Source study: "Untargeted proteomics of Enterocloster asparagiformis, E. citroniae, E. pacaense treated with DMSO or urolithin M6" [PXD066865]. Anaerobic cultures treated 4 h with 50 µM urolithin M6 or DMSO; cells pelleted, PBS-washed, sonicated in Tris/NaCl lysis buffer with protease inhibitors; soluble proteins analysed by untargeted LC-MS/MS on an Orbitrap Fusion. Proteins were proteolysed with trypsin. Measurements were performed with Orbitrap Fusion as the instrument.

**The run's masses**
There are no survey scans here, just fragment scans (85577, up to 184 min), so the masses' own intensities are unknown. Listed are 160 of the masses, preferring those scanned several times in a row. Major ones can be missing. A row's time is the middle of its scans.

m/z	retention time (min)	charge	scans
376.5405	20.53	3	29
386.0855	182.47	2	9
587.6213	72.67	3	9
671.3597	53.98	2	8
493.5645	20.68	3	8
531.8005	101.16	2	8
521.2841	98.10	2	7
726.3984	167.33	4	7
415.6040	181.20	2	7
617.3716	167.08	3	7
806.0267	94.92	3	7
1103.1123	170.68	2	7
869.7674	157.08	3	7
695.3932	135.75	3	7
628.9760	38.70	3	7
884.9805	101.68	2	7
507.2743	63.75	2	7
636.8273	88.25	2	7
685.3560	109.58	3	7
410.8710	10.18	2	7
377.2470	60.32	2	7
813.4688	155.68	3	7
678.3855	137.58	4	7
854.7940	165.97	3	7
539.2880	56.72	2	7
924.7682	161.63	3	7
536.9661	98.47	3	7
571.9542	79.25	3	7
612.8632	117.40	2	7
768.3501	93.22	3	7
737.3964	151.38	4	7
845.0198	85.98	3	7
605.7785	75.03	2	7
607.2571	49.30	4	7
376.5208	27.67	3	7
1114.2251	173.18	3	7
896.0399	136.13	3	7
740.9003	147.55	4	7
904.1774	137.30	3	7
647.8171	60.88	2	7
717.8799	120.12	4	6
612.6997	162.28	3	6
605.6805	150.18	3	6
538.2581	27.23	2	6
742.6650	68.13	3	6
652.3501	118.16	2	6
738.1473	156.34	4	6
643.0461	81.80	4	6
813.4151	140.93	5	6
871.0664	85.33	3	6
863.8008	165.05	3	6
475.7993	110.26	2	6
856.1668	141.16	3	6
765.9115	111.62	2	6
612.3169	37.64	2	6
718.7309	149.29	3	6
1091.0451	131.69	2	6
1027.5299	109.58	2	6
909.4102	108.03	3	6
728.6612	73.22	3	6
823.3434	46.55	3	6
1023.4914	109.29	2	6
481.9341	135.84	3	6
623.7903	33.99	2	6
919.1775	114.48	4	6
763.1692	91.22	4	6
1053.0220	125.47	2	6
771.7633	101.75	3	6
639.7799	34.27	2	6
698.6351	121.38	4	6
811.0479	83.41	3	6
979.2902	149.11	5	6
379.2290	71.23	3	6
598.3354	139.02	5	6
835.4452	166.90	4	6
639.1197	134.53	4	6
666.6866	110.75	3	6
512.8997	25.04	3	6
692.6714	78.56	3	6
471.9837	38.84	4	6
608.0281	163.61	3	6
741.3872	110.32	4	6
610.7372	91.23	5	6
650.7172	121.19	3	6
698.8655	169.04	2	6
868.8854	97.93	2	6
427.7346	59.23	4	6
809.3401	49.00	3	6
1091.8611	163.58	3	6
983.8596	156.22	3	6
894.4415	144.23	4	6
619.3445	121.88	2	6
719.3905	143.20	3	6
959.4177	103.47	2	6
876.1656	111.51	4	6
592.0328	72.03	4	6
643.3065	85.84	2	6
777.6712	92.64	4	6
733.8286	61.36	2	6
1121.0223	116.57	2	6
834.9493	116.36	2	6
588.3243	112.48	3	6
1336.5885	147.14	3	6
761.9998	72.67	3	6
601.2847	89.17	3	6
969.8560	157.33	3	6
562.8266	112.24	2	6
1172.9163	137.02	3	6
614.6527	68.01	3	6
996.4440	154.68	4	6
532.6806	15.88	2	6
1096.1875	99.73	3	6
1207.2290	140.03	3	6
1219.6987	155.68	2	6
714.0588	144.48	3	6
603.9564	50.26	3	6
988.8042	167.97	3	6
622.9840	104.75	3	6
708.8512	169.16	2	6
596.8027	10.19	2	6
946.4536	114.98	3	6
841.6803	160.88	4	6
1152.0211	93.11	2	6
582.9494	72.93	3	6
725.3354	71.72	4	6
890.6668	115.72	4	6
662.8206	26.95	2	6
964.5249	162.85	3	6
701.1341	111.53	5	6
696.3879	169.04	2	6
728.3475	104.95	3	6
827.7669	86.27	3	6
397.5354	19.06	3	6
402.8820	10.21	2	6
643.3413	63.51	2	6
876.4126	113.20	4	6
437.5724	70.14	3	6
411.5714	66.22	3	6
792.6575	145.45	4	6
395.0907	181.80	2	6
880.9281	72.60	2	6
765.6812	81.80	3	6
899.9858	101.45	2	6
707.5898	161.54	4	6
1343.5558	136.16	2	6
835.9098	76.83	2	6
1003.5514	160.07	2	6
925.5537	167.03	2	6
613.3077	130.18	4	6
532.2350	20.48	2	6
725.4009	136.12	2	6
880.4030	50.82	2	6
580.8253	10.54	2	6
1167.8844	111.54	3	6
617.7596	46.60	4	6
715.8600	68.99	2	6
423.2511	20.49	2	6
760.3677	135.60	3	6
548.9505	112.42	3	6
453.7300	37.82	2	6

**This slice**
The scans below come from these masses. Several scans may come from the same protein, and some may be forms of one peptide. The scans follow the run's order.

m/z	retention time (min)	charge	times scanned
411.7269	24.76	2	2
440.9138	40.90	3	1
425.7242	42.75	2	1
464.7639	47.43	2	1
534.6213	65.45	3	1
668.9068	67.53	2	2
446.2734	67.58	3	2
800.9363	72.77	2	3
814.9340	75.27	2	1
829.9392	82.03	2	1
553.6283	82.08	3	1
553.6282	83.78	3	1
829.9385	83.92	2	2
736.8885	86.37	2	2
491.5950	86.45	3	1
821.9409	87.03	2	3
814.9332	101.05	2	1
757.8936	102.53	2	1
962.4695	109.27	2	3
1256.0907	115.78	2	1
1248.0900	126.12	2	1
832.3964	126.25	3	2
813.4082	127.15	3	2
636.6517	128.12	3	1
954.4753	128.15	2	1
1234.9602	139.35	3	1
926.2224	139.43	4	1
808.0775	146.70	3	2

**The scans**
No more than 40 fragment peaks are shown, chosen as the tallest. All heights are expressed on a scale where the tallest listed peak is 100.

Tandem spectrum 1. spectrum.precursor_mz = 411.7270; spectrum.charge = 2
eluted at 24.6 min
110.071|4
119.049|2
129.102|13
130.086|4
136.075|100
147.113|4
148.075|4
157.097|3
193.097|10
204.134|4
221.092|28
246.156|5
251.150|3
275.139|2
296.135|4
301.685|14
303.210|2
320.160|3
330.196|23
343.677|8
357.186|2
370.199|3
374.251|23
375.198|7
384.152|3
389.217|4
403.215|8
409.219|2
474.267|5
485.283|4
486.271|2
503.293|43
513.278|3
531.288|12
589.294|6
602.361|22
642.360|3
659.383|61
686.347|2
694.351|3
Candidate peptides:
* YGVEARK (prob. 99%)
Source protein: Chaperonin GroEL (groL, A0A3E2VRF1, Enterocloster citroniae)
Fragment matches: 129.102 -> y1-H2O, 130.086 -> y1-NH3, 136.075 -> Y immonium, 147.113 -> y1, 157.097 -> GV internal, 193.097 -> a2, 221.092 -> b2, 301.685 -> y5++, 303.210 -> y2, 320.160 -> b3, 330.196 -> y6++, 357.186 -> EAR internal, 374.251 -> y3, 403.215 -> precursor-NH3++, 485.283 -> y4-H2O, 486.271 -> y4-NH3, 503.293 -> y4, 602.361 -> y5, 642.360 -> y6-NH3, 659.383 -> y6

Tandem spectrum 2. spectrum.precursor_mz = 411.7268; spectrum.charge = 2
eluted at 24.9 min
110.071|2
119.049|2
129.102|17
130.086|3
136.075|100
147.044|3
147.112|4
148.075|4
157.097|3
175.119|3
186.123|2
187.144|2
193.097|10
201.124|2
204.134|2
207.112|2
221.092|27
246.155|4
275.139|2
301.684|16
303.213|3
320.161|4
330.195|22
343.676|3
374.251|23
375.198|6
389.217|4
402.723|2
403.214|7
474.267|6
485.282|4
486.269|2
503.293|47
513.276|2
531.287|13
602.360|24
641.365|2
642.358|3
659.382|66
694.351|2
The same precursor as scan 1 and at about the same time. Shared peaks include scan 1's y1, y2, y3, y4, y5, y5++, y6 and y6++.
Candidate peptides:
* YGVEARK (prob. 99%)
Source protein: Chaperonin GroEL (groL, A0A3E2VRF1, Enterocloster citroniae)
Fragment matches: 129.102 -> y1-H2O, 130.086 -> y1-NH3, 136.075 -> Y immonium, 147.112 -> y1, 157.097 -> GV internal, 193.097 -> a2, 221.092 -> b2, 301.684 -> y5++, 303.213 -> y2, 320.161 -> b3, 330.195 -> y6++, 374.251 -> y3, 402.723 -> precursor-H2O++, 403.214 -> precursor-NH3++, 485.282 -> y4-H2O, 486.269 -> y4-NH3, 503.293 -> y4, 602.360 -> y5, 641.365 -> y6-H2O, 642.358 -> y6-NH3, 659.382 -> y6

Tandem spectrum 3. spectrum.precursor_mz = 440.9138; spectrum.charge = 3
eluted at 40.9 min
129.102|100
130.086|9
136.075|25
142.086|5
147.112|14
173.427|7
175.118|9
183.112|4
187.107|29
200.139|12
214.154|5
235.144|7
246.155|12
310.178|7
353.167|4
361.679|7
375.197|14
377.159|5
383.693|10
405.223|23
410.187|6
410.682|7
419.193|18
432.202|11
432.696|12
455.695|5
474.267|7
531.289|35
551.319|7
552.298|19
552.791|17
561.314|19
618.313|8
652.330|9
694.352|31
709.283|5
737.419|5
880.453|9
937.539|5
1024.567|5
Candidate peptides:
* AKQIK[+58.0055]YGVEAR (prob. 75%)
* none of these (prob. 25%)
Source protein: Chaperonin GroEL (groL, A0A3E2VRF1, Enterocloster citroniae), if the peptide is right
Fragment matches: 136.075 -> Y immonium, 175.118 -> y1, 183.112 -> b2-NH3, 200.139 -> b2, 246.155 -> y2, 375.197 -> y3, 474.267 -> y4, 531.289 -> y5, 552.298 -> y9-H2O++, 552.791 -> y9-NH3++, 694.352 -> y6, 880.453 -> y7

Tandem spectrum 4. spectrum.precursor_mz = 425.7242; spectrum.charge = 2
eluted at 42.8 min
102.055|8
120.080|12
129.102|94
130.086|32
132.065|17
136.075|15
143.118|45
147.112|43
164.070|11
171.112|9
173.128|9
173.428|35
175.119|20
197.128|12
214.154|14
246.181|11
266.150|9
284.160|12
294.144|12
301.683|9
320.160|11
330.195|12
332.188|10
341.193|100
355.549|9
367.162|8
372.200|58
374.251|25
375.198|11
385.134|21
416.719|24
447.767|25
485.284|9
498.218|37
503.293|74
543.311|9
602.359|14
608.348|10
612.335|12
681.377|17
Compared with scan 1, this peptide measures about 27.99 Da heavier. Shared peaks include that scan's y1, y3, y4, y5, y5++ and y6++.
Candidate peptides:
* [+27.9949]-YGVEARK (prob. 90%)
Source protein: Chaperonin GroEL (groL, A0A3E2VRF1, Enterocloster citroniae)
Fragment matches: 102.055 -> E immonium, 129.102 -> y1-H2O, 130.086 -> y1-NH3, 136.075 -> Y immonium, 147.112 -> y1, 164.070 -> a1, 301.683 -> y5++, 320.160 -> a3, 330.195 -> y6++, 374.251 -> y3, 416.719 -> precursor-H2O++, 485.284 -> y4-H2O, 503.293 -> y4, 602.359 -> y5

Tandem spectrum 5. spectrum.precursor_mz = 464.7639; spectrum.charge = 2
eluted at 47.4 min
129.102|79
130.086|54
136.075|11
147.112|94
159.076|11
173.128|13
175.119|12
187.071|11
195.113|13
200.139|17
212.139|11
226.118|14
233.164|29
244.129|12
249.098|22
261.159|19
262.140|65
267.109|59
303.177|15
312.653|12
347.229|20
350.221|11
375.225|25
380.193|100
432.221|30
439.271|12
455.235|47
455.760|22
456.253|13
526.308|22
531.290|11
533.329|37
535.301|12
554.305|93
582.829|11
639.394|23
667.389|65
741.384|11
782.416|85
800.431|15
Candidate peptides:
* [+27.9949]-GRNVVLDK (prob. 75%)
* none of these (prob. 25%)
Source protein: Chaperonin GroEL (groL, A0A3E2VRF1, Enterocloster citroniae), if the peptide is right
Fragment matches: 129.102 -> y1-H2O, 130.086 -> y1-NH3, 147.112 -> y1, 244.129 -> y2-H2O, 262.140 -> y2, 375.225 -> y3, 455.235 -> b4, 455.760 -> precursor-H2O++, 456.253 -> precursor-NH3++, 526.308 -> a5, 554.305 -> b5, 639.394 -> a6, 667.389 -> b6, 782.416 -> b7

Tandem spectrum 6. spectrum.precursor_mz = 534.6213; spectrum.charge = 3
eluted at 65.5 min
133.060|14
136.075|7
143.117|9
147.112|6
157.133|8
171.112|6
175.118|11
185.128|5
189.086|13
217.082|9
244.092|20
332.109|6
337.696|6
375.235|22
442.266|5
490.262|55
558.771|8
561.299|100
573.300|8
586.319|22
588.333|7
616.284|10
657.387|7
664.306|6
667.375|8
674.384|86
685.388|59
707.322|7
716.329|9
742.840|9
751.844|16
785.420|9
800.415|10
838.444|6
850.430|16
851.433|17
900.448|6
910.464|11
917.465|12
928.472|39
Candidate peptides:
* KALESGVN[+0.9840]QLADTVR (prob. 98%)
Source protein: Chaperonin GroEL (groL, A0A3E2VRF1, Enterocloster citroniae)
Fragment matches: 157.133 -> AL-CO internal, 175.118 -> y1, 185.128 -> AL internal, 189.086 -> ES-CO internal, 217.082 -> ES internal, 244.092 -> N[+0.9840]Q internal, 337.696 -> y6++, 375.235 -> y3, 442.266 -> b4, 490.262 -> y4, 561.299 -> y5, 586.319 -> b6, 667.375 -> b7-H2O, 674.384 -> y6, 685.388 -> b7, 785.420 -> y7-NH3, 800.415 -> b8, 900.448 -> y8-NH3, 910.464 -> b9-H2O, 917.465 -> y8, 928.472 -> b9

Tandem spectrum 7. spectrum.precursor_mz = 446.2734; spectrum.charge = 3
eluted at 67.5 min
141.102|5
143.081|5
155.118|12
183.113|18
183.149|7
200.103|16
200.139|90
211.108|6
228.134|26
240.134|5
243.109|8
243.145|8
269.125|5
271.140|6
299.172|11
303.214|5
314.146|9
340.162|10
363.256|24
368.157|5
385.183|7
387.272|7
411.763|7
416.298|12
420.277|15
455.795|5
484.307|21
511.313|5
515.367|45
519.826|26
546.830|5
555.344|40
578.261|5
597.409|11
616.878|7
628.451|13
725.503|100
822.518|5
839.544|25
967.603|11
Candidate peptides:
* NLAAGANPIVLRK (prob. 99%)
Source protein: Chaperonin GroEL (groL, A0A3E2VRF1, Enterocloster citroniae)
Fragment matches: 143.081 -> AA internal, 200.103 -> AAG internal, 200.139 -> a2, 211.108 -> b2-NH3, 228.134 -> b2, 243.109 -> GAN internal, 271.140 -> AAGA internal, 299.172 -> b3, 303.214 -> y2, 314.146 -> AGAN internal, 340.162 -> GANP internal, 363.256 -> y6++, 411.763 -> y7-NH3++, 416.298 -> y3, 420.277 -> y7++, 455.795 -> y8++, 484.307 -> y9++, 511.313 -> y10-NH3++, 515.367 -> y4, 519.826 -> y10++, 546.830 -> y11-NH3++, 555.344 -> y11++, 628.451 -> y5, 725.503 -> y6, 822.518 -> y7-NH3, 839.544 -> y7, 967.603 -> y9

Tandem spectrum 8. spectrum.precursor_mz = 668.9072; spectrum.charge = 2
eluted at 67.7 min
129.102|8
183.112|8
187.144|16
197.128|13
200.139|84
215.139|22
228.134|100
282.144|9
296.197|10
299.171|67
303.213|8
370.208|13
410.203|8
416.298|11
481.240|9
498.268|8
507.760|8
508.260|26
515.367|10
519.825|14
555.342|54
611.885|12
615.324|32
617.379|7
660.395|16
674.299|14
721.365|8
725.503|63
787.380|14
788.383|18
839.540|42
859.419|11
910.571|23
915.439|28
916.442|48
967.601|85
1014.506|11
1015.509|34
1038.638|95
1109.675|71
Same neutral mass as scan 7, at another charge and at about the same time. Shared peaks include that scan's y2, y3, y4, y6, y7, y9, y10++ and y11++.
Candidate peptides:
* NLAAGANPIVLRK (prob. 99%)
Source protein: Chaperonin GroEL (groL, A0A3E2VRF1, Enterocloster citroniae)
Fragment matches: 129.102 -> y1-H2O, 200.139 -> a2, 228.134 -> b2, 282.144 -> b3-NH3, 299.171 -> b3, 303.213 -> y2, 370.208 -> b4, 410.203 -> b5-NH3, 416.298 -> y3, 481.240 -> b6-NH3, 498.268 -> b6, 515.367 -> y4, 519.825 -> y10++, 555.342 -> y11++, 611.885 -> y12++, 660.395 -> precursor-NH3++, 725.503 -> y6, 839.540 -> y7, 967.601 -> y9, 1038.638 -> y10, 1109.675 -> y11

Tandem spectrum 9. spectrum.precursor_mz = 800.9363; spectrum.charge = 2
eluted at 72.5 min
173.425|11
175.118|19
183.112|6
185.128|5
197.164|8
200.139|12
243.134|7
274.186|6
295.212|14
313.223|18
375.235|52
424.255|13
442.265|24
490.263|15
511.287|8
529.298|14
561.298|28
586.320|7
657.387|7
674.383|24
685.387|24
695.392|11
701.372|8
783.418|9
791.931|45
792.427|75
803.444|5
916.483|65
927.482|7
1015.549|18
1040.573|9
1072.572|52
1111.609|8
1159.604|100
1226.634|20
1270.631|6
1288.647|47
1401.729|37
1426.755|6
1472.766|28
Compared with scan 6, the neutral mass is about 0.98 Da lighter. Shared peaks include that scan's b4, b6, b7, y1, y3, y4, y5 and y6. Moved by the same mass: scan 6's b9 to 927.482, y8 to 916.483.
Candidate peptides:
* KALESGVNQLADTVR (prob. 99%)
Source protein: Chaperonin GroEL (groL, A0A3E2VRF1, Enterocloster citroniae)
Fragment matches: 175.118 -> y1, 183.112 -> b2-NH3, 185.128 -> AL internal, 200.139 -> b2, 243.134 -> LE internal, 274.186 -> y2, 295.212 -> b3-H2O, 313.223 -> b3, 375.235 -> y3, 424.255 -> b4-H2O, 442.265 -> b4, 490.263 -> y4, 511.287 -> b5-H2O, 529.298 -> b5, 561.298 -> y5, 586.320 -> b6, 657.387 -> a7, 674.383 -> y6, 685.387 -> b7, 701.372 -> y13++, 791.931 -> precursor-H2O++, 792.427 -> precursor-NH3++, 916.483 -> y8, 927.482 -> b9, 1015.549 -> y9, 1040.573 -> b10, 1072.572 -> y10, 1111.609 -> b11, 1159.604 -> y11, 1226.634 -> b12, 1270.631 -> y12-H2O, 1288.647 -> y12, 1401.729 -> y13, 1426.755 -> b14, 1472.766 -> y14

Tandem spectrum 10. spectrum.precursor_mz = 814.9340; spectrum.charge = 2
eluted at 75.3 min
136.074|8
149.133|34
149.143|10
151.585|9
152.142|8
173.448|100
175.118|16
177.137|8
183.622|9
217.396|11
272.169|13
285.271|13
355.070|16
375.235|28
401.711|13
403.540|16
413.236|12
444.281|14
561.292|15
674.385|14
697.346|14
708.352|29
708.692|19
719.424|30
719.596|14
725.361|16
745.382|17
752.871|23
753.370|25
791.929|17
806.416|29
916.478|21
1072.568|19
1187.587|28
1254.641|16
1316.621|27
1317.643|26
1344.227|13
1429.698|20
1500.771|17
Against scan 9, this peptide measures about 28.00 Da heavier. Recurring here: that scan's y1, y3, y5, y6, y8 and y10. Shifted by that mass: scan 9's b12 to 1254.641, y11 to 1187.587, y12 to 1316.621, y13 to 1429.698, y14 to 1500.771.
Candidate peptides:
* KALES[+27.9949]GVNQLADTVR (prob. 90%)
Source protein: Chaperonin GroEL (groL, A0A3E2VRF1, Enterocloster citroniae)
Fragment matches: 175.118 -> y1, 375.235 -> y3, 561.292 -> y5, 674.385 -> y6, 806.416 -> precursor-NH3++, 916.478 -> y8, 1072.568 -> y10, 1187.587 -> y11, 1254.641 -> b12, 1316.621 -> y12, 1429.698 -> y13, 1500.771 -> y14

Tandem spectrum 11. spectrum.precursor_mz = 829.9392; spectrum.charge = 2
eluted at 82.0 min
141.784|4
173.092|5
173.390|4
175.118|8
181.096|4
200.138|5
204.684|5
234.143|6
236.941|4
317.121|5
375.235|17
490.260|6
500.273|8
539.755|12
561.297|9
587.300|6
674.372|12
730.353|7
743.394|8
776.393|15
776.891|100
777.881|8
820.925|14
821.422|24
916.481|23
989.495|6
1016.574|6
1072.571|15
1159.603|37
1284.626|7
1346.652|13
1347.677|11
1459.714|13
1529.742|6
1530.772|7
Candidate peptides: no confident match

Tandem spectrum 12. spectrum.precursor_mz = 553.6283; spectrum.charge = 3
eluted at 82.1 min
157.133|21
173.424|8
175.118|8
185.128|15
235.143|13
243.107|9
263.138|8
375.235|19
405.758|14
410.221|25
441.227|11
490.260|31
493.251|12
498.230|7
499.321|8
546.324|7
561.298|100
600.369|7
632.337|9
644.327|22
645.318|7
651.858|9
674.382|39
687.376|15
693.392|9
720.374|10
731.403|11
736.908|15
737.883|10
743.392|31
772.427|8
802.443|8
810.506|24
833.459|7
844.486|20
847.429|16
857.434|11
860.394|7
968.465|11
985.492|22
Relative to scan 9, the neutral mass is about 58.01 Da heavier. Recurring here: scan 9's y1, y3, y4, y5 and y6. Shifted by that mass: that scan's b6 to 644.327, b7 to 743.392, b9 to 985.492.
Candidate peptides:
* K[+58.0055]ALESGVNQLADTVR (prob. 65%)
* none of these (prob. 35%)
Source protein: Chaperonin GroEL (groL, A0A3E2VRF1, Enterocloster citroniae), if the peptide is right
Fragment matches: 157.133 -> AL-CO internal, 175.118 -> y1, 185.128 -> AL internal, 243.107 -> NQ internal, 375.235 -> y3, 490.260 -> y4, 493.251 -> b9++, 561.298 -> y5, 644.327 -> b6, 674.382 -> y6, 743.392 -> b7, 802.443 -> y7, 857.434 -> b8, 968.465 -> b9-NH3, 985.492 -> b9

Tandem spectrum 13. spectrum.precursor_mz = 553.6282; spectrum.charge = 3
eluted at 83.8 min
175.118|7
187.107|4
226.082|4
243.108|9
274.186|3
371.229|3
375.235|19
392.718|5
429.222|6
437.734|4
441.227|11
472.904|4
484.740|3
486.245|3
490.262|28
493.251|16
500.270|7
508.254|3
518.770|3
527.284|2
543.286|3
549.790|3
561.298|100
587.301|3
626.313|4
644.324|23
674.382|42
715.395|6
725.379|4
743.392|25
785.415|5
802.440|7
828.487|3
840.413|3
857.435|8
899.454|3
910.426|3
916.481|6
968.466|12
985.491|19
Against scan 9, this peptide measures about 58.00 Da heavier. The peaks in common include that scan's y1, y2, y3, y4, y5, y6 and y8. Shifted by that mass: that scan's b3 to 371.229, b4 to 500.270, b5 to 587.301, b6 to 644.324, b7 to 743.392.
Candidate peptides:
* K[+58.0055]ALESGVNQLADTVR (prob. 75%)
* none of these (prob. 25%)
Source protein: Chaperonin GroEL (groL, A0A3E2VRF1, Enterocloster citroniae), if the peptide is right
Fragment matches: 175.118 -> y1, 243.108 -> NQ internal, 274.186 -> y2, 371.229 -> b3, 375.235 -> y3, 392.718 -> y7-H2O++, 429.222 -> b8++, 484.740 -> b9-NH3++, 490.262 -> y4, 493.251 -> b9++, 500.270 -> b4, 543.286 -> y5-H2O, 549.790 -> b10++, 561.298 -> y5, 587.301 -> b5, 626.313 -> b6-H2O, 644.324 -> b6, 674.382 -> y6, 715.395 -> a7, 725.379 -> b7-H2O, 743.392 -> b7, 785.415 -> y7-NH3, 802.440 -> y7, 840.413 -> b8-NH3, 857.435 -> b8, 899.454 -> y8-NH3, 916.481 -> y8, 968.466 -> b9-NH3, 985.491 -> b9

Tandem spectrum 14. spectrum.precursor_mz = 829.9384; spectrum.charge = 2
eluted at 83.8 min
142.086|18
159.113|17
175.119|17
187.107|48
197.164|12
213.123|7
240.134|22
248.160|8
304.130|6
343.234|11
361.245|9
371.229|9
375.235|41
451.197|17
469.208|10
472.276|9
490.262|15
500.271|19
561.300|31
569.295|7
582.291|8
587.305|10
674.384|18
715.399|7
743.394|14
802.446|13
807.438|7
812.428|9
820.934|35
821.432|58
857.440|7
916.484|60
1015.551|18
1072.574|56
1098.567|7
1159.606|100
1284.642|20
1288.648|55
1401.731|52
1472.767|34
Compared with scan 9, this peptide measures about 58.00 Da heavier. The peaks in common include scan 9's y6, y8, y9, y10, y11, y12, y13 and y14. Shifted by that mass: scan 9's b3 to 371.229, b4 to 500.271, b5 to 587.305, b7 to 743.394, b12 to 1284.642.
Candidate peptides:
* K[+58.0055]ALESGVNQLADTVR (prob. 75%)
* none of these (prob. 25%)
Source protein: Chaperonin GroEL (groL, A0A3E2VRF1, Enterocloster citroniae), if the peptide is right
Fragment matches: 159.113 -> a1, 175.119 -> y1, 240.134 -> b2-H2O, 343.234 -> a3, 371.229 -> b3, 375.235 -> y3, 472.276 -> a4, 490.262 -> y4, 500.271 -> b4, 561.300 -> y5, 569.295 -> b5-H2O, 587.305 -> b5, 674.384 -> y6, 715.399 -> a7, 743.394 -> b7, 802.446 -> y7, 820.934 -> precursor-H2O++, 821.432 -> precursor-NH3++, 857.440 -> b8, 916.484 -> y8, 1015.551 -> y9, 1072.574 -> y10, 1159.606 -> y11, 1284.642 -> b12, 1288.648 -> y12, 1401.731 -> y13, 1472.767 -> y14

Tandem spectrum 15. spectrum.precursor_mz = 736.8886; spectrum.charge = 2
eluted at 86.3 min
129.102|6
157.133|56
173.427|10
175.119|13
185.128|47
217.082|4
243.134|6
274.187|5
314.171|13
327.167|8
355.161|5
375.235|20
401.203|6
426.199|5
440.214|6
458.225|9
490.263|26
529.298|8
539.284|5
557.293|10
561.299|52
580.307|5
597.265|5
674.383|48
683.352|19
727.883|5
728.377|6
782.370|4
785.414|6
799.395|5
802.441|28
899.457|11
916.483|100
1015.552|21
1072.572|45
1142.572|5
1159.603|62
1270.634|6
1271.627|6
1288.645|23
Compared with scan 9, the neutral mass is about 128.10 Da lighter. Shared peaks include scan 9's y4, y5, y6, y8, y9, y10, y11 and y12. Shifted by that mass: that scan's b3 to 185.128 (b2 here), b4 to 314.171 (b3 here), b5 to 401.203 (b4 here), b6 to 458.225 (b5 here), b7 to 557.293 (b6 here).
Candidate peptides:
* ALESGVNQLADTVR (prob. 99%)
Source protein: Chaperonin GroEL (groL, A0A3E2VRF1, Enterocloster citroniae)
Fragment matches: 157.133 -> a2, 175.119 -> y1, 185.128 -> b2, 217.082 -> ES internal, 243.134 -> LE internal, 274.187 -> y2, 314.171 -> b3, 375.235 -> y3, 401.203 -> b4, 440.214 -> b5-H2O, 458.225 -> b5, 490.263 -> y4, 529.298 -> a6, 539.284 -> b6-H2O, 557.293 -> b6, 561.299 -> y5, 580.307 -> y11++, 674.383 -> y6, 727.883 -> precursor-H2O++, 728.377 -> precursor-NH3++, 782.370 -> b8-NH3, 785.414 -> y7-NH3, 799.395 -> b8, 802.441 -> y7, 899.457 -> y8-NH3, 916.483 -> y8, 1015.552 -> y9, 1072.572 -> y10, 1142.572 -> y11-NH3, 1159.603 -> y11, 1270.634 -> y12-H2O, 1271.627 -> y12-NH3, 1288.645 -> y12

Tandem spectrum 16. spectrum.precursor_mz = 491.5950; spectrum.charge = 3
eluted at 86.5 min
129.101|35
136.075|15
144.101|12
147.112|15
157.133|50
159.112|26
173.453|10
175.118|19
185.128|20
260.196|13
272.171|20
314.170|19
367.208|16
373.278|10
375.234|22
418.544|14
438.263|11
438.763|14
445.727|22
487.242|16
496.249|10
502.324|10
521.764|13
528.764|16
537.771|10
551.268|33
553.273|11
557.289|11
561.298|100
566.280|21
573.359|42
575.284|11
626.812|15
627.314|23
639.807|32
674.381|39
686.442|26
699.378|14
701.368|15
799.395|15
Same neutral mass as scan 15, in a different charge state and at about the same time. The peaks in common include that scan's b2, b3, b6, b8, y1, y3, y5 and y6.
Candidate peptides:
* ALESGVNQLADTVR (prob. 99%)
Source protein: Chaperonin GroEL (groL, A0A3E2VRF1, Enterocloster citroniae)
Fragment matches: 157.133 -> a2, 175.118 -> y1, 185.128 -> b2, 314.170 -> b3, 375.234 -> y3, 557.289 -> b6, 561.298 -> y5, 674.381 -> y6, 701.368 -> y13++, 799.395 -> b8

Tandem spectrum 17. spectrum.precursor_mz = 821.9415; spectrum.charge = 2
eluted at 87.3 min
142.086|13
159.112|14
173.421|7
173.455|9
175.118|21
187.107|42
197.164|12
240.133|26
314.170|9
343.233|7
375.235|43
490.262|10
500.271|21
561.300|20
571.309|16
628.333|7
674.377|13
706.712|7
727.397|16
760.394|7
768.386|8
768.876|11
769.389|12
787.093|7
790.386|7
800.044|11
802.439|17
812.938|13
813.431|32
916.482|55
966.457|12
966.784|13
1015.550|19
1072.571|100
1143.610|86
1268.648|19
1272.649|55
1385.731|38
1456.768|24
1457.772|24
Candidate peptides:
* K[+58.0055]ALEAGVNQLADTVR (prob. 75%)
* none of these (prob. 25%)
Source protein: a variant or close relative of Chaperonin GroEL (groL, A0A3E2VRF1, Enterocloster citroniae), if the peptide is right
Fragment matches: 159.112 -> a1, 175.118 -> y1, 240.133 -> b2-H2O, 314.170 -> ALE internal, 343.233 -> a3, 375.235 -> y3, 490.262 -> y4, 500.271 -> b4, 561.300 -> y5, 571.309 -> b5, 628.333 -> b6, 674.377 -> y6, 727.397 -> b7, 802.439 -> y7, 812.938 -> precursor-H2O++, 813.431 -> precursor-NH3++, 916.482 -> y8, 1015.550 -> y9, 1072.571 -> y10, 1143.610 -> y11, 1268.648 -> b12, 1272.649 -> y12, 1385.731 -> y13, 1456.768 -> y14, 1457.772 -> y14 iso1

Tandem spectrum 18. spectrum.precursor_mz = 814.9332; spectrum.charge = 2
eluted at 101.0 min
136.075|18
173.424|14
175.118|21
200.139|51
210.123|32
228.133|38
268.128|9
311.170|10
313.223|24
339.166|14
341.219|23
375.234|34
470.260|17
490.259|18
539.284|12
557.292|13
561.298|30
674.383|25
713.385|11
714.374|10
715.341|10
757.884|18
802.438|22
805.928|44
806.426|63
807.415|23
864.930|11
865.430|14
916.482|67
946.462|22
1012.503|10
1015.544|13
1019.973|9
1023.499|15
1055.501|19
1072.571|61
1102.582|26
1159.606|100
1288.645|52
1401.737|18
The same precursor as scan 10, but 26 min later. A modification may sit on another residue here, which would move the fragments between the two sites. Recurring here: scan 10's y1, y3, y5, y6, y8 and y10.
Candidate peptides:
* [+27.9949]-KALESGVNQLADTVR (prob. 70%)
* K[+27.9949]ALESGVNQLADTVR (prob. 15%)
Source protein: Chaperonin GroEL (groL, A0A3E2VRF1, Enterocloster citroniae)
Fragment matches (top candidate): 175.118 -> y1, 200.139 -> a2, 210.123 -> b2-H2O, 228.133 -> b2, 313.223 -> a3, 341.219 -> b3, 375.234 -> y3, 470.260 -> b4, 490.259 -> y4, 539.284 -> b5-H2O, 557.292 -> b5, 561.298 -> y5, 674.383 -> y6, 713.385 -> b7, 802.438 -> y7, 805.928 -> precursor-H2O++, 806.426 -> precursor-NH3++, 916.482 -> y8, 1015.544 -> y9, 1072.571 -> y10, 1159.606 -> y11, 1288.645 -> y12, 1401.737 -> y13

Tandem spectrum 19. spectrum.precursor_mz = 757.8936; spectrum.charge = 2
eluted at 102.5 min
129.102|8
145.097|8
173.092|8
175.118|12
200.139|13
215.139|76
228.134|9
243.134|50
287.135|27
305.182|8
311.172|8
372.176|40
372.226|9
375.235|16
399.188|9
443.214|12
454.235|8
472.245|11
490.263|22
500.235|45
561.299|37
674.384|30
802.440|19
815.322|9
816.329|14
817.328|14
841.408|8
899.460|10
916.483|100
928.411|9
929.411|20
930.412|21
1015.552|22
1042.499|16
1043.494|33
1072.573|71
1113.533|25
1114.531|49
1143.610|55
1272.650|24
Relative to scan 16, the neutral mass is about 42.01 Da heavier. The peaks in common include scan 16's y1, y3, y5 and y6. Shifted by that mass: that scan's b8 to 841.408.
Candidate peptides:
* [+42.0106]-ALESGVNQLADTVR (prob. 90%)
Source protein: Chaperonin GroEL (groL, A0A3E2VRF1, Enterocloster citroniae)
Fragment matches: 175.118 -> y1, 215.139 -> LE-CO internal, 243.134 -> LE internal, 375.235 -> y3, 443.214 -> b4, 490.263 -> y4, 500.235 -> b5, 561.299 -> y5, 674.384 -> y6, 802.440 -> y7, 841.408 -> b8, 899.460 -> y8-NH3, 916.483 -> y8, 1015.552 -> y9, 1072.573 -> y10

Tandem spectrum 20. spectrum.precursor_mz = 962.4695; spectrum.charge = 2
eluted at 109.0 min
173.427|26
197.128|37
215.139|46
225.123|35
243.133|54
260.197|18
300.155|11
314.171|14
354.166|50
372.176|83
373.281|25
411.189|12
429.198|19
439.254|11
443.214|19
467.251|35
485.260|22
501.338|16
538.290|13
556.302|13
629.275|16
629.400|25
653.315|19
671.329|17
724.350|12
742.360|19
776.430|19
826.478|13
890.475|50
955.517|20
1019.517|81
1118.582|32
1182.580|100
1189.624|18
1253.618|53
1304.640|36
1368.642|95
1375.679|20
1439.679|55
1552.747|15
Candidate peptides:
* EIELADAYENM[+15.9949]GAQLIK (prob. 99%)
Source protein: Chaperonin GroEL (groL, A0A3E2VRF1, Enterocloster citroniae)
Fragment matches: 215.139 -> a2, 225.123 -> b2-H2O, 243.133 -> b2, 260.197 -> y2, 300.155 -> LAD internal, 314.171 -> ELA internal, 354.166 -> b3-H2O, 372.176 -> b3, 373.281 -> y3, 429.198 -> ELAD internal, 467.251 -> b4-H2O, 485.260 -> b4, 501.338 -> y4, 538.290 -> b5-H2O, 556.302 -> b5, 629.400 -> y6, 653.315 -> b6-H2O, 671.329 -> b6, 724.350 -> b7-H2O, 742.360 -> b7, 776.430 -> y7, 826.478 -> y8-CH4SO, 890.475 -> y8, 955.517 -> y9-CH4SO, 1019.517 -> y9, 1118.582 -> y10-CH4SO, 1182.580 -> y10, 1189.624 -> y11-CH4SO, 1253.618 -> y11, 1304.640 -> y12-CH4SO, 1368.642 -> y12, 1375.679 -> y13-CH4SO, 1439.679 -> y13

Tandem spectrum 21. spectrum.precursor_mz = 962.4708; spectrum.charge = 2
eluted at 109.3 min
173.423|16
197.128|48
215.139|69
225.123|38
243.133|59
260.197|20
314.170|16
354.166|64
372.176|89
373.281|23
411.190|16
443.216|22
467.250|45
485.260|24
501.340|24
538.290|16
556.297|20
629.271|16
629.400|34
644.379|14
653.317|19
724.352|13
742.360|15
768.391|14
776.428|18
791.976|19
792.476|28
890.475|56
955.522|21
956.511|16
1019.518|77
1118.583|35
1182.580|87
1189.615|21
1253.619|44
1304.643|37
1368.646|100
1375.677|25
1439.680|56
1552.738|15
Same precursor as scan 20 and at about the same time. Recurring here: scan 20's y6, y7, y8, y9, y10, y11, y12 and y13.
Candidate peptides:
* EIELADAYENM[+15.9949]GAQLIK (prob. 99%)
Source protein: Chaperonin GroEL (groL, A0A3E2VRF1, Enterocloster citroniae)
Fragment matches: 215.139 -> a2, 225.123 -> b2-H2O, 243.133 -> b2, 260.197 -> y2, 314.170 -> ELA internal, 354.166 -> b3-H2O, 372.176 -> b3, 373.281 -> y3, 467.250 -> b4-H2O, 485.260 -> b4, 501.340 -> y4, 538.290 -> b5-H2O, 556.297 -> b5, 629.400 -> y6, 653.317 -> b6-H2O, 724.352 -> b7-H2O, 742.360 -> b7, 776.428 -> y7, 890.475 -> y8, 955.522 -> y9-CH4SO, 1019.518 -> y9, 1118.583 -> y10-CH4SO, 1182.580 -> y10, 1189.615 -> y11-CH4SO, 1253.619 -> y11, 1304.643 -> y12-CH4SO, 1368.646 -> y12, 1375.677 -> y13-CH4SO, 1439.680 -> y13

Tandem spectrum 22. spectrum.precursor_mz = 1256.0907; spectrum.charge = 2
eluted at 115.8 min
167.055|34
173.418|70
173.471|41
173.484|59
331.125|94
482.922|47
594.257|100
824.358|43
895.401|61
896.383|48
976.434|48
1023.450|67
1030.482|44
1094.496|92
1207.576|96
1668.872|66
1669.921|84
Candidate peptides:
* TNDVAGDGTTTATVLAQAMVNEGM[+15.9949]K (prob. 90%)
Source protein: Chaperonin GroEL (groL, A0A3E2VRF1, Enterocloster citroniae)
Fragment matches: 331.125 -> b3, 594.257 -> y5, 824.358 -> y7, 895.401 -> y8, 1023.450 -> y9, 1094.496 -> y10, 1207.576 -> y11

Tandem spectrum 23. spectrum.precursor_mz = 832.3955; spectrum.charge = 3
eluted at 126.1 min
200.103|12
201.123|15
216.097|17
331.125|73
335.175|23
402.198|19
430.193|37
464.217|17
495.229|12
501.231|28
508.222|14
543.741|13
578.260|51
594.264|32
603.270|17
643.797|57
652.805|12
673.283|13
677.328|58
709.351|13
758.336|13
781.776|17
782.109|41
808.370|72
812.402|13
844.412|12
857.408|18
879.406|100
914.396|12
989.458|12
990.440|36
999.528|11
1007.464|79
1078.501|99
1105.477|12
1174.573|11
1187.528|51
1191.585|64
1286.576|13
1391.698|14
Relative to scan 22, this peptide measures about 16.00 Da lighter. Recurring here: that scan's b3. Shifted by that mass: scan 22's y5 to 578.260, y7 to 808.370, y8 to 879.406, y9 to 1007.464, y10 to 1078.501.
Candidate peptides:
* TNDVAGDGTTTATVLAQAMVNEGMK (prob. 99%)
Source protein: Chaperonin GroEL (groL, A0A3E2VRF1, Enterocloster citroniae)
Fragment matches: 200.103 -> AQ internal, 201.123 -> TV internal, 216.097 -> b2, 331.125 -> b3, 335.175 -> y3, 402.198 -> a4, 430.193 -> b4, 464.217 -> y4, 495.229 -> y9-H2O++, 501.231 -> b5, 578.260 -> y5, 673.283 -> b7, 677.328 -> y6, 808.370 -> y7, 879.406 -> y8, 989.458 -> y9-H2O, 990.440 -> y9-NH3, 1007.464 -> y9, 1078.501 -> y10, 1191.585 -> y11, 1286.576 -> b14-H2O, 1391.698 -> y13

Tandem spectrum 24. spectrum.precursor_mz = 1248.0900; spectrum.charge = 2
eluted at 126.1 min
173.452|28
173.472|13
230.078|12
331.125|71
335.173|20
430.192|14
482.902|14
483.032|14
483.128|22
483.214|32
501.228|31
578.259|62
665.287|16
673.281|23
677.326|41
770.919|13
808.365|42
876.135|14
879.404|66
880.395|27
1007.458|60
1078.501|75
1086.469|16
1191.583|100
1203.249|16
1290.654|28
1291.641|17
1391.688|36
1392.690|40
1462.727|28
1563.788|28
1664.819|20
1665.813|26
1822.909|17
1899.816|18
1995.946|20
Same neutral mass as scan 23, at another charge and at about the same time. Shared peaks include that scan's y5, y6, y7, y8, y9, y10, y11 and y13.
Candidate peptides:
* TNDVAGDGTTTATVLAQAMVNEGMK (prob. 99%)
Source protein: Chaperonin GroEL (groL, A0A3E2VRF1, Enterocloster citroniae)
Fragment matches: 230.078 -> ND internal, 331.125 -> b3, 335.173 -> y3, 430.192 -> b4, 483.214 -> b5-H2O, 501.228 -> b5, 578.259 -> y5, 673.281 -> b7, 677.326 -> y6, 808.365 -> y7, 879.404 -> y8, 1007.458 -> y9, 1078.501 -> y10, 1086.469 -> b12-H2O, 1191.583 -> y11, 1290.654 -> y12, 1391.688 -> y13, 1392.690 -> y13 iso1, 1462.727 -> y14, 1563.788 -> y15, 1664.819 -> y16, 1665.813 -> y16 iso1, 1822.909 -> y18

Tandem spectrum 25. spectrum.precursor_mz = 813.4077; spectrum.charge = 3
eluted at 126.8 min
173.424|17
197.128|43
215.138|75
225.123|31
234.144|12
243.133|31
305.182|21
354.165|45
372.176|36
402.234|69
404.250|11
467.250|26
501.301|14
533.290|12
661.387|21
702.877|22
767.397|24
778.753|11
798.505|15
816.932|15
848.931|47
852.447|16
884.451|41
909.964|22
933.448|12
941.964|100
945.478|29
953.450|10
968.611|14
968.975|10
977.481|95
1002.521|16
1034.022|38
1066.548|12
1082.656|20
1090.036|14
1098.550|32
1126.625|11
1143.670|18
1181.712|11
Against scan 21, this peptide measures about 514.27 Da heavier. Shared peaks include that scan's b2 and b3. Moved by the same mass: that scan's y6 to 1143.670 (y11 here).
Candidate peptides:
* EIELADAYENM[+15.9949]GAQLIKEVASK (prob. 99%)
Source protein: Chaperonin GroEL (groL, A0A3E2VRF1, Enterocloster citroniae)
Fragment matches: 215.138 -> a2, 225.123 -> b2-H2O, 234.144 -> y2, 243.133 -> b2, 305.182 -> y3, 354.165 -> b3-H2O, 372.176 -> b3, 404.250 -> y4, 467.250 -> b4-H2O, 533.290 -> y5, 661.387 -> y6, 702.877 -> y13++, 767.397 -> y14++, 816.932 -> y15-CH4SO++, 848.931 -> y15++, 852.447 -> y16-CH4SO++, 884.451 -> y16++, 909.964 -> y17-CH4SO++, 933.448 -> y17-NH3++, 941.964 -> y17++, 945.478 -> y18-CH4SO++, 968.975 -> y18-NH3++, 977.481 -> y18++, 1034.022 -> y19++, 1066.548 -> y20-CH4SO++, 1090.036 -> y20-NH3++, 1098.550 -> y20++, 1143.670 -> y11

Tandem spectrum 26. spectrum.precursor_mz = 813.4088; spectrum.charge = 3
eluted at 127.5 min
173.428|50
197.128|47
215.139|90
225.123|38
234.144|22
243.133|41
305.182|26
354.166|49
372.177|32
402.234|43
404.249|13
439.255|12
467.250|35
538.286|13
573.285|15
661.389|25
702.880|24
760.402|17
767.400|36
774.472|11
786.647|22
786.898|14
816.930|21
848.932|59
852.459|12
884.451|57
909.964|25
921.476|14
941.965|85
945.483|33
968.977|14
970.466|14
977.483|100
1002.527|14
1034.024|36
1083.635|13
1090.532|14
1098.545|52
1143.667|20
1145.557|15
The same precursor as scan 25. Recurring here: that scan's y13++, y14++, y15++, y16++, y17++, y18++, y19++ and y20++.
Candidate peptides:
* EIELADAYENM[+15.9949]GAQLIKEVASK (prob. 99%)
Source protein: Chaperonin GroEL (groL, A0A3E2VRF1, Enterocloster citroniae)
Fragment matches: 215.139 -> a2, 225.123 -> b2-H2O, 234.144 -> y2, 243.133 -> b2, 305.182 -> y3, 354.166 -> b3-H2O, 372.177 -> b3, 404.249 -> y4, 467.250 -> b4-H2O, 538.286 -> b5-H2O, 661.389 -> y6, 702.880 -> y13++, 767.400 -> y14++, 774.472 -> y7, 816.930 -> y15-CH4SO++, 848.932 -> y15++, 884.451 -> y16++, 909.964 -> y17-CH4SO++, 941.965 -> y17++, 945.483 -> y18-CH4SO++, 968.977 -> y18-NH3++, 977.483 -> y18++, 1034.024 -> y19++, 1098.545 -> y20++, 1143.667 -> y11

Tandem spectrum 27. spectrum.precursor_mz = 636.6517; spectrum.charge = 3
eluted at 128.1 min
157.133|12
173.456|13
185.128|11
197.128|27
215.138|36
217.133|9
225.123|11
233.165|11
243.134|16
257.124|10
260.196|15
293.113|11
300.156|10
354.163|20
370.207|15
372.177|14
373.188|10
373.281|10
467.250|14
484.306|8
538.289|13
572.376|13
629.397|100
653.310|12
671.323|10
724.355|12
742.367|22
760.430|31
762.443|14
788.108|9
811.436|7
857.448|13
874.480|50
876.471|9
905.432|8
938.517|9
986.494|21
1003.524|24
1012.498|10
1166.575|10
Against scan 20, the neutral mass is about 15.99 Da lighter. Recurring here: that scan's b2, b3, b6, b7, y2, y3 and y6. Shifted by that mass: that scan's y7 to 760.430, y8 to 874.480, y9 to 1003.524, y10 to 1166.575.
Candidate peptides:
* EIELADAYENMGAQLIK (prob. 99%)
Source protein: Chaperonin GroEL (groL, A0A3E2VRF1, Enterocloster citroniae)
Fragment matches: 157.133 -> LA-CO internal, 185.128 -> LA internal, 215.138 -> a2, 225.123 -> b2-H2O, 243.134 -> b2, 257.124 -> GAQ internal, 260.196 -> y2, 293.113 -> YE internal, 300.156 -> LAD internal, 354.163 -> b3-H2O, 370.207 -> GAQL internal, 372.177 -> b3, 373.281 -> y3, 467.250 -> b4-H2O, 484.306 -> y4-NH3, 538.289 -> b5-H2O, 572.376 -> y5, 629.397 -> y6, 653.310 -> b6-H2O, 671.323 -> b6, 724.355 -> b7-H2O, 742.367 -> b7, 760.430 -> y7, 857.448 -> y8-NH3, 874.480 -> y8, 905.432 -> b8, 986.494 -> y9-NH3, 1003.524 -> y9, 1166.575 -> y10

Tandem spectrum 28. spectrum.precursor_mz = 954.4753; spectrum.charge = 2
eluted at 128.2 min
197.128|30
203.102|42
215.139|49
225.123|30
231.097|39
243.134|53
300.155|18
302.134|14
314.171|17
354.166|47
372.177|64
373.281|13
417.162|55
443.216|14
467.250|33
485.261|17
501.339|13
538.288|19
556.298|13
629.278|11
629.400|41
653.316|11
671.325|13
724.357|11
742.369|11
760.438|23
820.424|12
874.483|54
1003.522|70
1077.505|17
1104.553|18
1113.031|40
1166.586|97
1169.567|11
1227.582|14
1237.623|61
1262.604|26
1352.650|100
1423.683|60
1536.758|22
Same neutral mass as scan 27, at another charge and at about the same time. The peaks in common include that scan's b6, b7, y3, y6, y7, y8, y9 and y10.
Candidate peptides:
* EIELADAYENMGAQLIK (prob. 99%)
Source protein: Chaperonin GroEL (groL, A0A3E2VRF1, Enterocloster citroniae)
Fragment matches: 215.139 -> a2, 225.123 -> b2-H2O, 243.134 -> b2, 300.155 -> LAD internal, 314.171 -> ELA internal, 354.166 -> b3-H2O, 372.177 -> b3, 373.281 -> y3, 467.250 -> b4-H2O, 485.261 -> b4, 501.339 -> y4, 538.288 -> b5-H2O, 556.298 -> b5, 629.400 -> y6, 653.316 -> b6-H2O, 671.325 -> b6, 724.357 -> b7-H2O, 742.369 -> b7, 760.438 -> y7, 874.483 -> y8, 1003.522 -> y9, 1166.586 -> y10, 1237.623 -> y11, 1352.650 -> y12, 1423.683 -> y13, 1536.758 -> y14

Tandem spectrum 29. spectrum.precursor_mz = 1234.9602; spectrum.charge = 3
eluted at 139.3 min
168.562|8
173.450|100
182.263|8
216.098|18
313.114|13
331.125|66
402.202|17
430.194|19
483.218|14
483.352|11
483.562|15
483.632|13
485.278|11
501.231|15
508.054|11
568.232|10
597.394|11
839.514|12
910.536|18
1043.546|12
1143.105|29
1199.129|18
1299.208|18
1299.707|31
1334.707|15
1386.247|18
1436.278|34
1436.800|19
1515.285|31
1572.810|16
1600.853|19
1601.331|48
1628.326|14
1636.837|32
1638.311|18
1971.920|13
Candidate peptides:
* TNDVAGDGTTTATVLAQAM[+15.9949]VNEGMKN[+0.9840]LAAGANPIVLR with an M+1 precursor (prob. 40%)
* TNDVAGDGTTTATVLAQAM[+15.9949]VN[+0.9840]EGMKNLAAGANPIVLR with an M+1 precursor (prob. 35%)
* TNDVAGDGTTTATVLAQAMVNEGM[+15.9949]KNLAAGANPIVLR with an M+2 precursor (prob. 5%)
* none of these (prob. 20%)
Source protein: Chaperonin GroEL (groL, A0A3E2VRF1, Enterocloster citroniae)
Fragment matches (top candidate): 216.098 -> b2, 313.114 -> b3-H2O, 331.125 -> b3, 402.202 -> a4, 430.194 -> b4, 483.218 -> b5-H2O, 501.231 -> b5, 839.514 -> y8, 910.536 -> y9, 1043.546 -> y20++, 1143.105 -> y22++, 1299.707 -> y25++, 1436.278 -> y28++, 1515.285 -> y30++, 1572.810 -> y31++, 1601.331 -> y32++, 1628.326 -> y33-NH3++, 1636.837 -> y33++

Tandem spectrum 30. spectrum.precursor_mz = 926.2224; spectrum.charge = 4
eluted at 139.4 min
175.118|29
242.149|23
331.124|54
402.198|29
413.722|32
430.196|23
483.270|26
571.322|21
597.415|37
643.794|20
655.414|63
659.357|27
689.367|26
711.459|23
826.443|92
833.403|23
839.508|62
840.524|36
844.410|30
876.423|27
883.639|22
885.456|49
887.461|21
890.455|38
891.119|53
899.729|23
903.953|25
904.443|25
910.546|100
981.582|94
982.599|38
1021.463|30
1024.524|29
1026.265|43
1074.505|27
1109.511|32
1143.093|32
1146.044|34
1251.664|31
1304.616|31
Candidate peptides:
* TNDVAGDGTTTATVLAQAMVNEGM[+15.9949]KNLAAGANPIVLR with an M+1 precursor (prob. 50%)
* TNDVAGDGTTTATVLAQAM[+15.9949]VNEGMKNLAAGANPIVLR with an M+1 precursor (prob. 35%)
* none of these (prob. 15%)
Source protein: Chaperonin GroEL (groL, A0A3E2VRF1, Enterocloster citroniae)
Fragment matches (top candidate): 175.118 -> y1, 331.124 -> b3, 402.198 -> a4, 430.196 -> b4, 597.415 -> y5, 711.459 -> y6, 826.443 -> y16-H2O++, 839.508 -> y8, 910.546 -> y9, 981.582 -> y10

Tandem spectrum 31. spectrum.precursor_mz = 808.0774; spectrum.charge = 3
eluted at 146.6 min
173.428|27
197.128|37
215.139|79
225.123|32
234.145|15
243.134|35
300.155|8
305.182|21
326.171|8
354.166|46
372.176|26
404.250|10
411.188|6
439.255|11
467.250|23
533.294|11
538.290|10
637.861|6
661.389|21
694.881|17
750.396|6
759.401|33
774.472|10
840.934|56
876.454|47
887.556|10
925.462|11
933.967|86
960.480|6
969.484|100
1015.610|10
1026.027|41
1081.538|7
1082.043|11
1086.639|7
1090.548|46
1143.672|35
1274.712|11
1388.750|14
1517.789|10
Against scan 25, this peptide measures about 15.99 Da lighter. Recurring here: that scan's b2, b3, y2, y3, y4, y5, y6 and y11. Moved by the same mass, divided by the ion's charge: that scan's y13++ to 694.881, y14++ to 759.401, y15++ to 840.934, y16++ to 876.454, y17++ to 933.967.
Candidate peptides:
* EIELADAYENMGAQLIKEVASK (prob. 99%)
Source protein: Chaperonin GroEL (groL, A0A3E2VRF1, Enterocloster citroniae)
Fragment matches: 215.139 -> a2, 225.123 -> b2-H2O, 234.145 -> y2, 243.134 -> b2, 300.155 -> LAD internal, 305.182 -> y3, 354.166 -> b3-H2O, 372.176 -> b3, 404.250 -> y4, 467.250 -> b4-H2O, 533.294 -> y5, 538.290 -> b5-H2O, 637.861 -> y12++, 661.389 -> y6, 694.881 -> y13++, 750.396 -> y14-H2O++, 759.401 -> y14++, 774.472 -> y7, 840.934 -> y15++, 876.454 -> y16++, 887.556 -> y8, 933.967 -> y17++, 960.480 -> y18-H2O++, 969.484 -> y18++, 1015.610 -> y9, 1026.027 -> y19++, 1081.538 -> y20-H2O++, 1082.043 -> y20-NH3++, 1090.548 -> y20++, 1143.672 -> y11, 1274.712 -> y12, 1388.750 -> y13, 1517.789 -> y14

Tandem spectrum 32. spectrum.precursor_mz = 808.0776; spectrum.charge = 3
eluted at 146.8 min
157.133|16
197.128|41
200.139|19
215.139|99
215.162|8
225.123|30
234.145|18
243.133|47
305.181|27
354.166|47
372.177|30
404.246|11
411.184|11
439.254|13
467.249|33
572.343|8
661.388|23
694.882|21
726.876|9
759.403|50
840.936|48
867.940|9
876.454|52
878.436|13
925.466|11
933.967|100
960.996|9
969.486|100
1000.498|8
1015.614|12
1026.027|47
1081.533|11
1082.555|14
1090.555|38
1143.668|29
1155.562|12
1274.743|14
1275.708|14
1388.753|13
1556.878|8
Same precursor as scan 31 and at about the same time. Shared peaks include that scan's y13++, y14++, y15++, y16++, y17++, y18++, y19++ and y20++.
Candidate peptides:
* EIELADAYENMGAQLIKEVASK (prob. 99%)
Source protein: Chaperonin GroEL (groL, A0A3E2VRF1, Enterocloster citroniae)
Fragment matches: 215.139 -> a2, 225.123 -> b2-H2O, 234.145 -> y2, 243.133 -> b2, 305.181 -> y3, 354.166 -> b3-H2O, 372.177 -> b3, 404.246 -> y4, 467.249 -> b4-H2O, 572.343 -> y11++, 661.388 -> y6, 694.882 -> y13++, 759.403 -> y14++, 840.936 -> y15++, 867.940 -> y16-NH3++, 876.454 -> y16++, 933.967 -> y17++, 969.486 -> y18++, 1015.614 -> y9, 1026.027 -> y19++, 1090.555 -> y20++, 1143.668 -> y11, 1388.753 -> y13

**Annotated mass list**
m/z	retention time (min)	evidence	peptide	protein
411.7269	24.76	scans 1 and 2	YGVEARK	groL
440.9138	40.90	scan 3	AKQIK[+58.0055]YGVEAR (uncertain)	groL, if the peptide is right
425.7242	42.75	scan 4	[+27.9949]-YGVEARK	groL
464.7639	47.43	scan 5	[+27.9949]-GRNVVLDK (uncertain)	groL, if the peptide is right
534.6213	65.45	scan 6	KALESGVN[+0.9840]QLADTVR	groL
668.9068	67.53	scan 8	NLAAGANPIVLRK	groL
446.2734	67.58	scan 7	NLAAGANPIVLRK	groL
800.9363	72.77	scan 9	KALESGVNQLADTVR	groL
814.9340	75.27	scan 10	KALES[+27.9949]GVNQLADTVR	groL
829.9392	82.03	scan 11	unknown	-
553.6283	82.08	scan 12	K[+58.0055]ALESGVNQLADTVR (uncertain)	groL, if the peptide is right
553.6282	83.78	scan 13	K[+58.0055]ALESGVNQLADTVR (uncertain)	groL, if the peptide is right
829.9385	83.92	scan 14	K[+58.0055]ALESGVNQLADTVR (uncertain)	groL, if the peptide is right
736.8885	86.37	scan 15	ALESGVNQLADTVR	groL
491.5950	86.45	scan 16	ALESGVNQLADTVR	groL
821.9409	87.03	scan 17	K[+58.0055]ALEAGVNQLADTVR (uncertain)	a variant or close relative of groL, if the peptide is right
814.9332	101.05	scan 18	[+27.9949]-KALESGVNQLADTVR (site uncertain)	groL
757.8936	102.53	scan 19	[+42.0106]-ALESGVNQLADTVR	groL
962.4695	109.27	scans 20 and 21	EIELADAYENM[+15.9949]GAQLIK	groL
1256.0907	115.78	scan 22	TNDVAGDGTTTATVLAQAMVNEGM[+15.9949]K	groL
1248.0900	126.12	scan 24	TNDVAGDGTTTATVLAQAMVNEGMK	groL
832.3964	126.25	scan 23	TNDVAGDGTTTATVLAQAMVNEGMK	groL
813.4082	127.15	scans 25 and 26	EIELADAYENM[+15.9949]GAQLIKEVASK	groL
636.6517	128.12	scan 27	EIELADAYENMGAQLIK	groL
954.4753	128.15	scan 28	EIELADAYENMGAQLIK	groL
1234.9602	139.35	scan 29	TNDVAGDGTTTATVLAQAM[+15.9949]VNEGMKN[+0.9840]LAAGANPIVLR with an M+1 precursor (modification uncertain)	groL
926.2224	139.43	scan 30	TNDVAGDGTTTATVLAQAMVNEGM[+15.9949]KNLAAGANPIVLR with an M+1 precursor (site uncertain)	groL
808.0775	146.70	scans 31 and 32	EIELADAYENMGAQLIKEVASK	groL

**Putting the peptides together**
- Scans 1, 2, 4, 6, 7, 8, 9, 10, 15, 16, 18, 19, 20, 21, 22, 23, 24, 25, 26, 27, 28, 29, 30, 31 and 32: 8 peptides of Chaperonin GroEL (groL, A0A3E2VRF1, Enterocloster citroniae). These scans cover residues 7-27 and 58-117 of its 540 residues. Scans 3, 5, 12, 13, 14 and 17 may belong here too.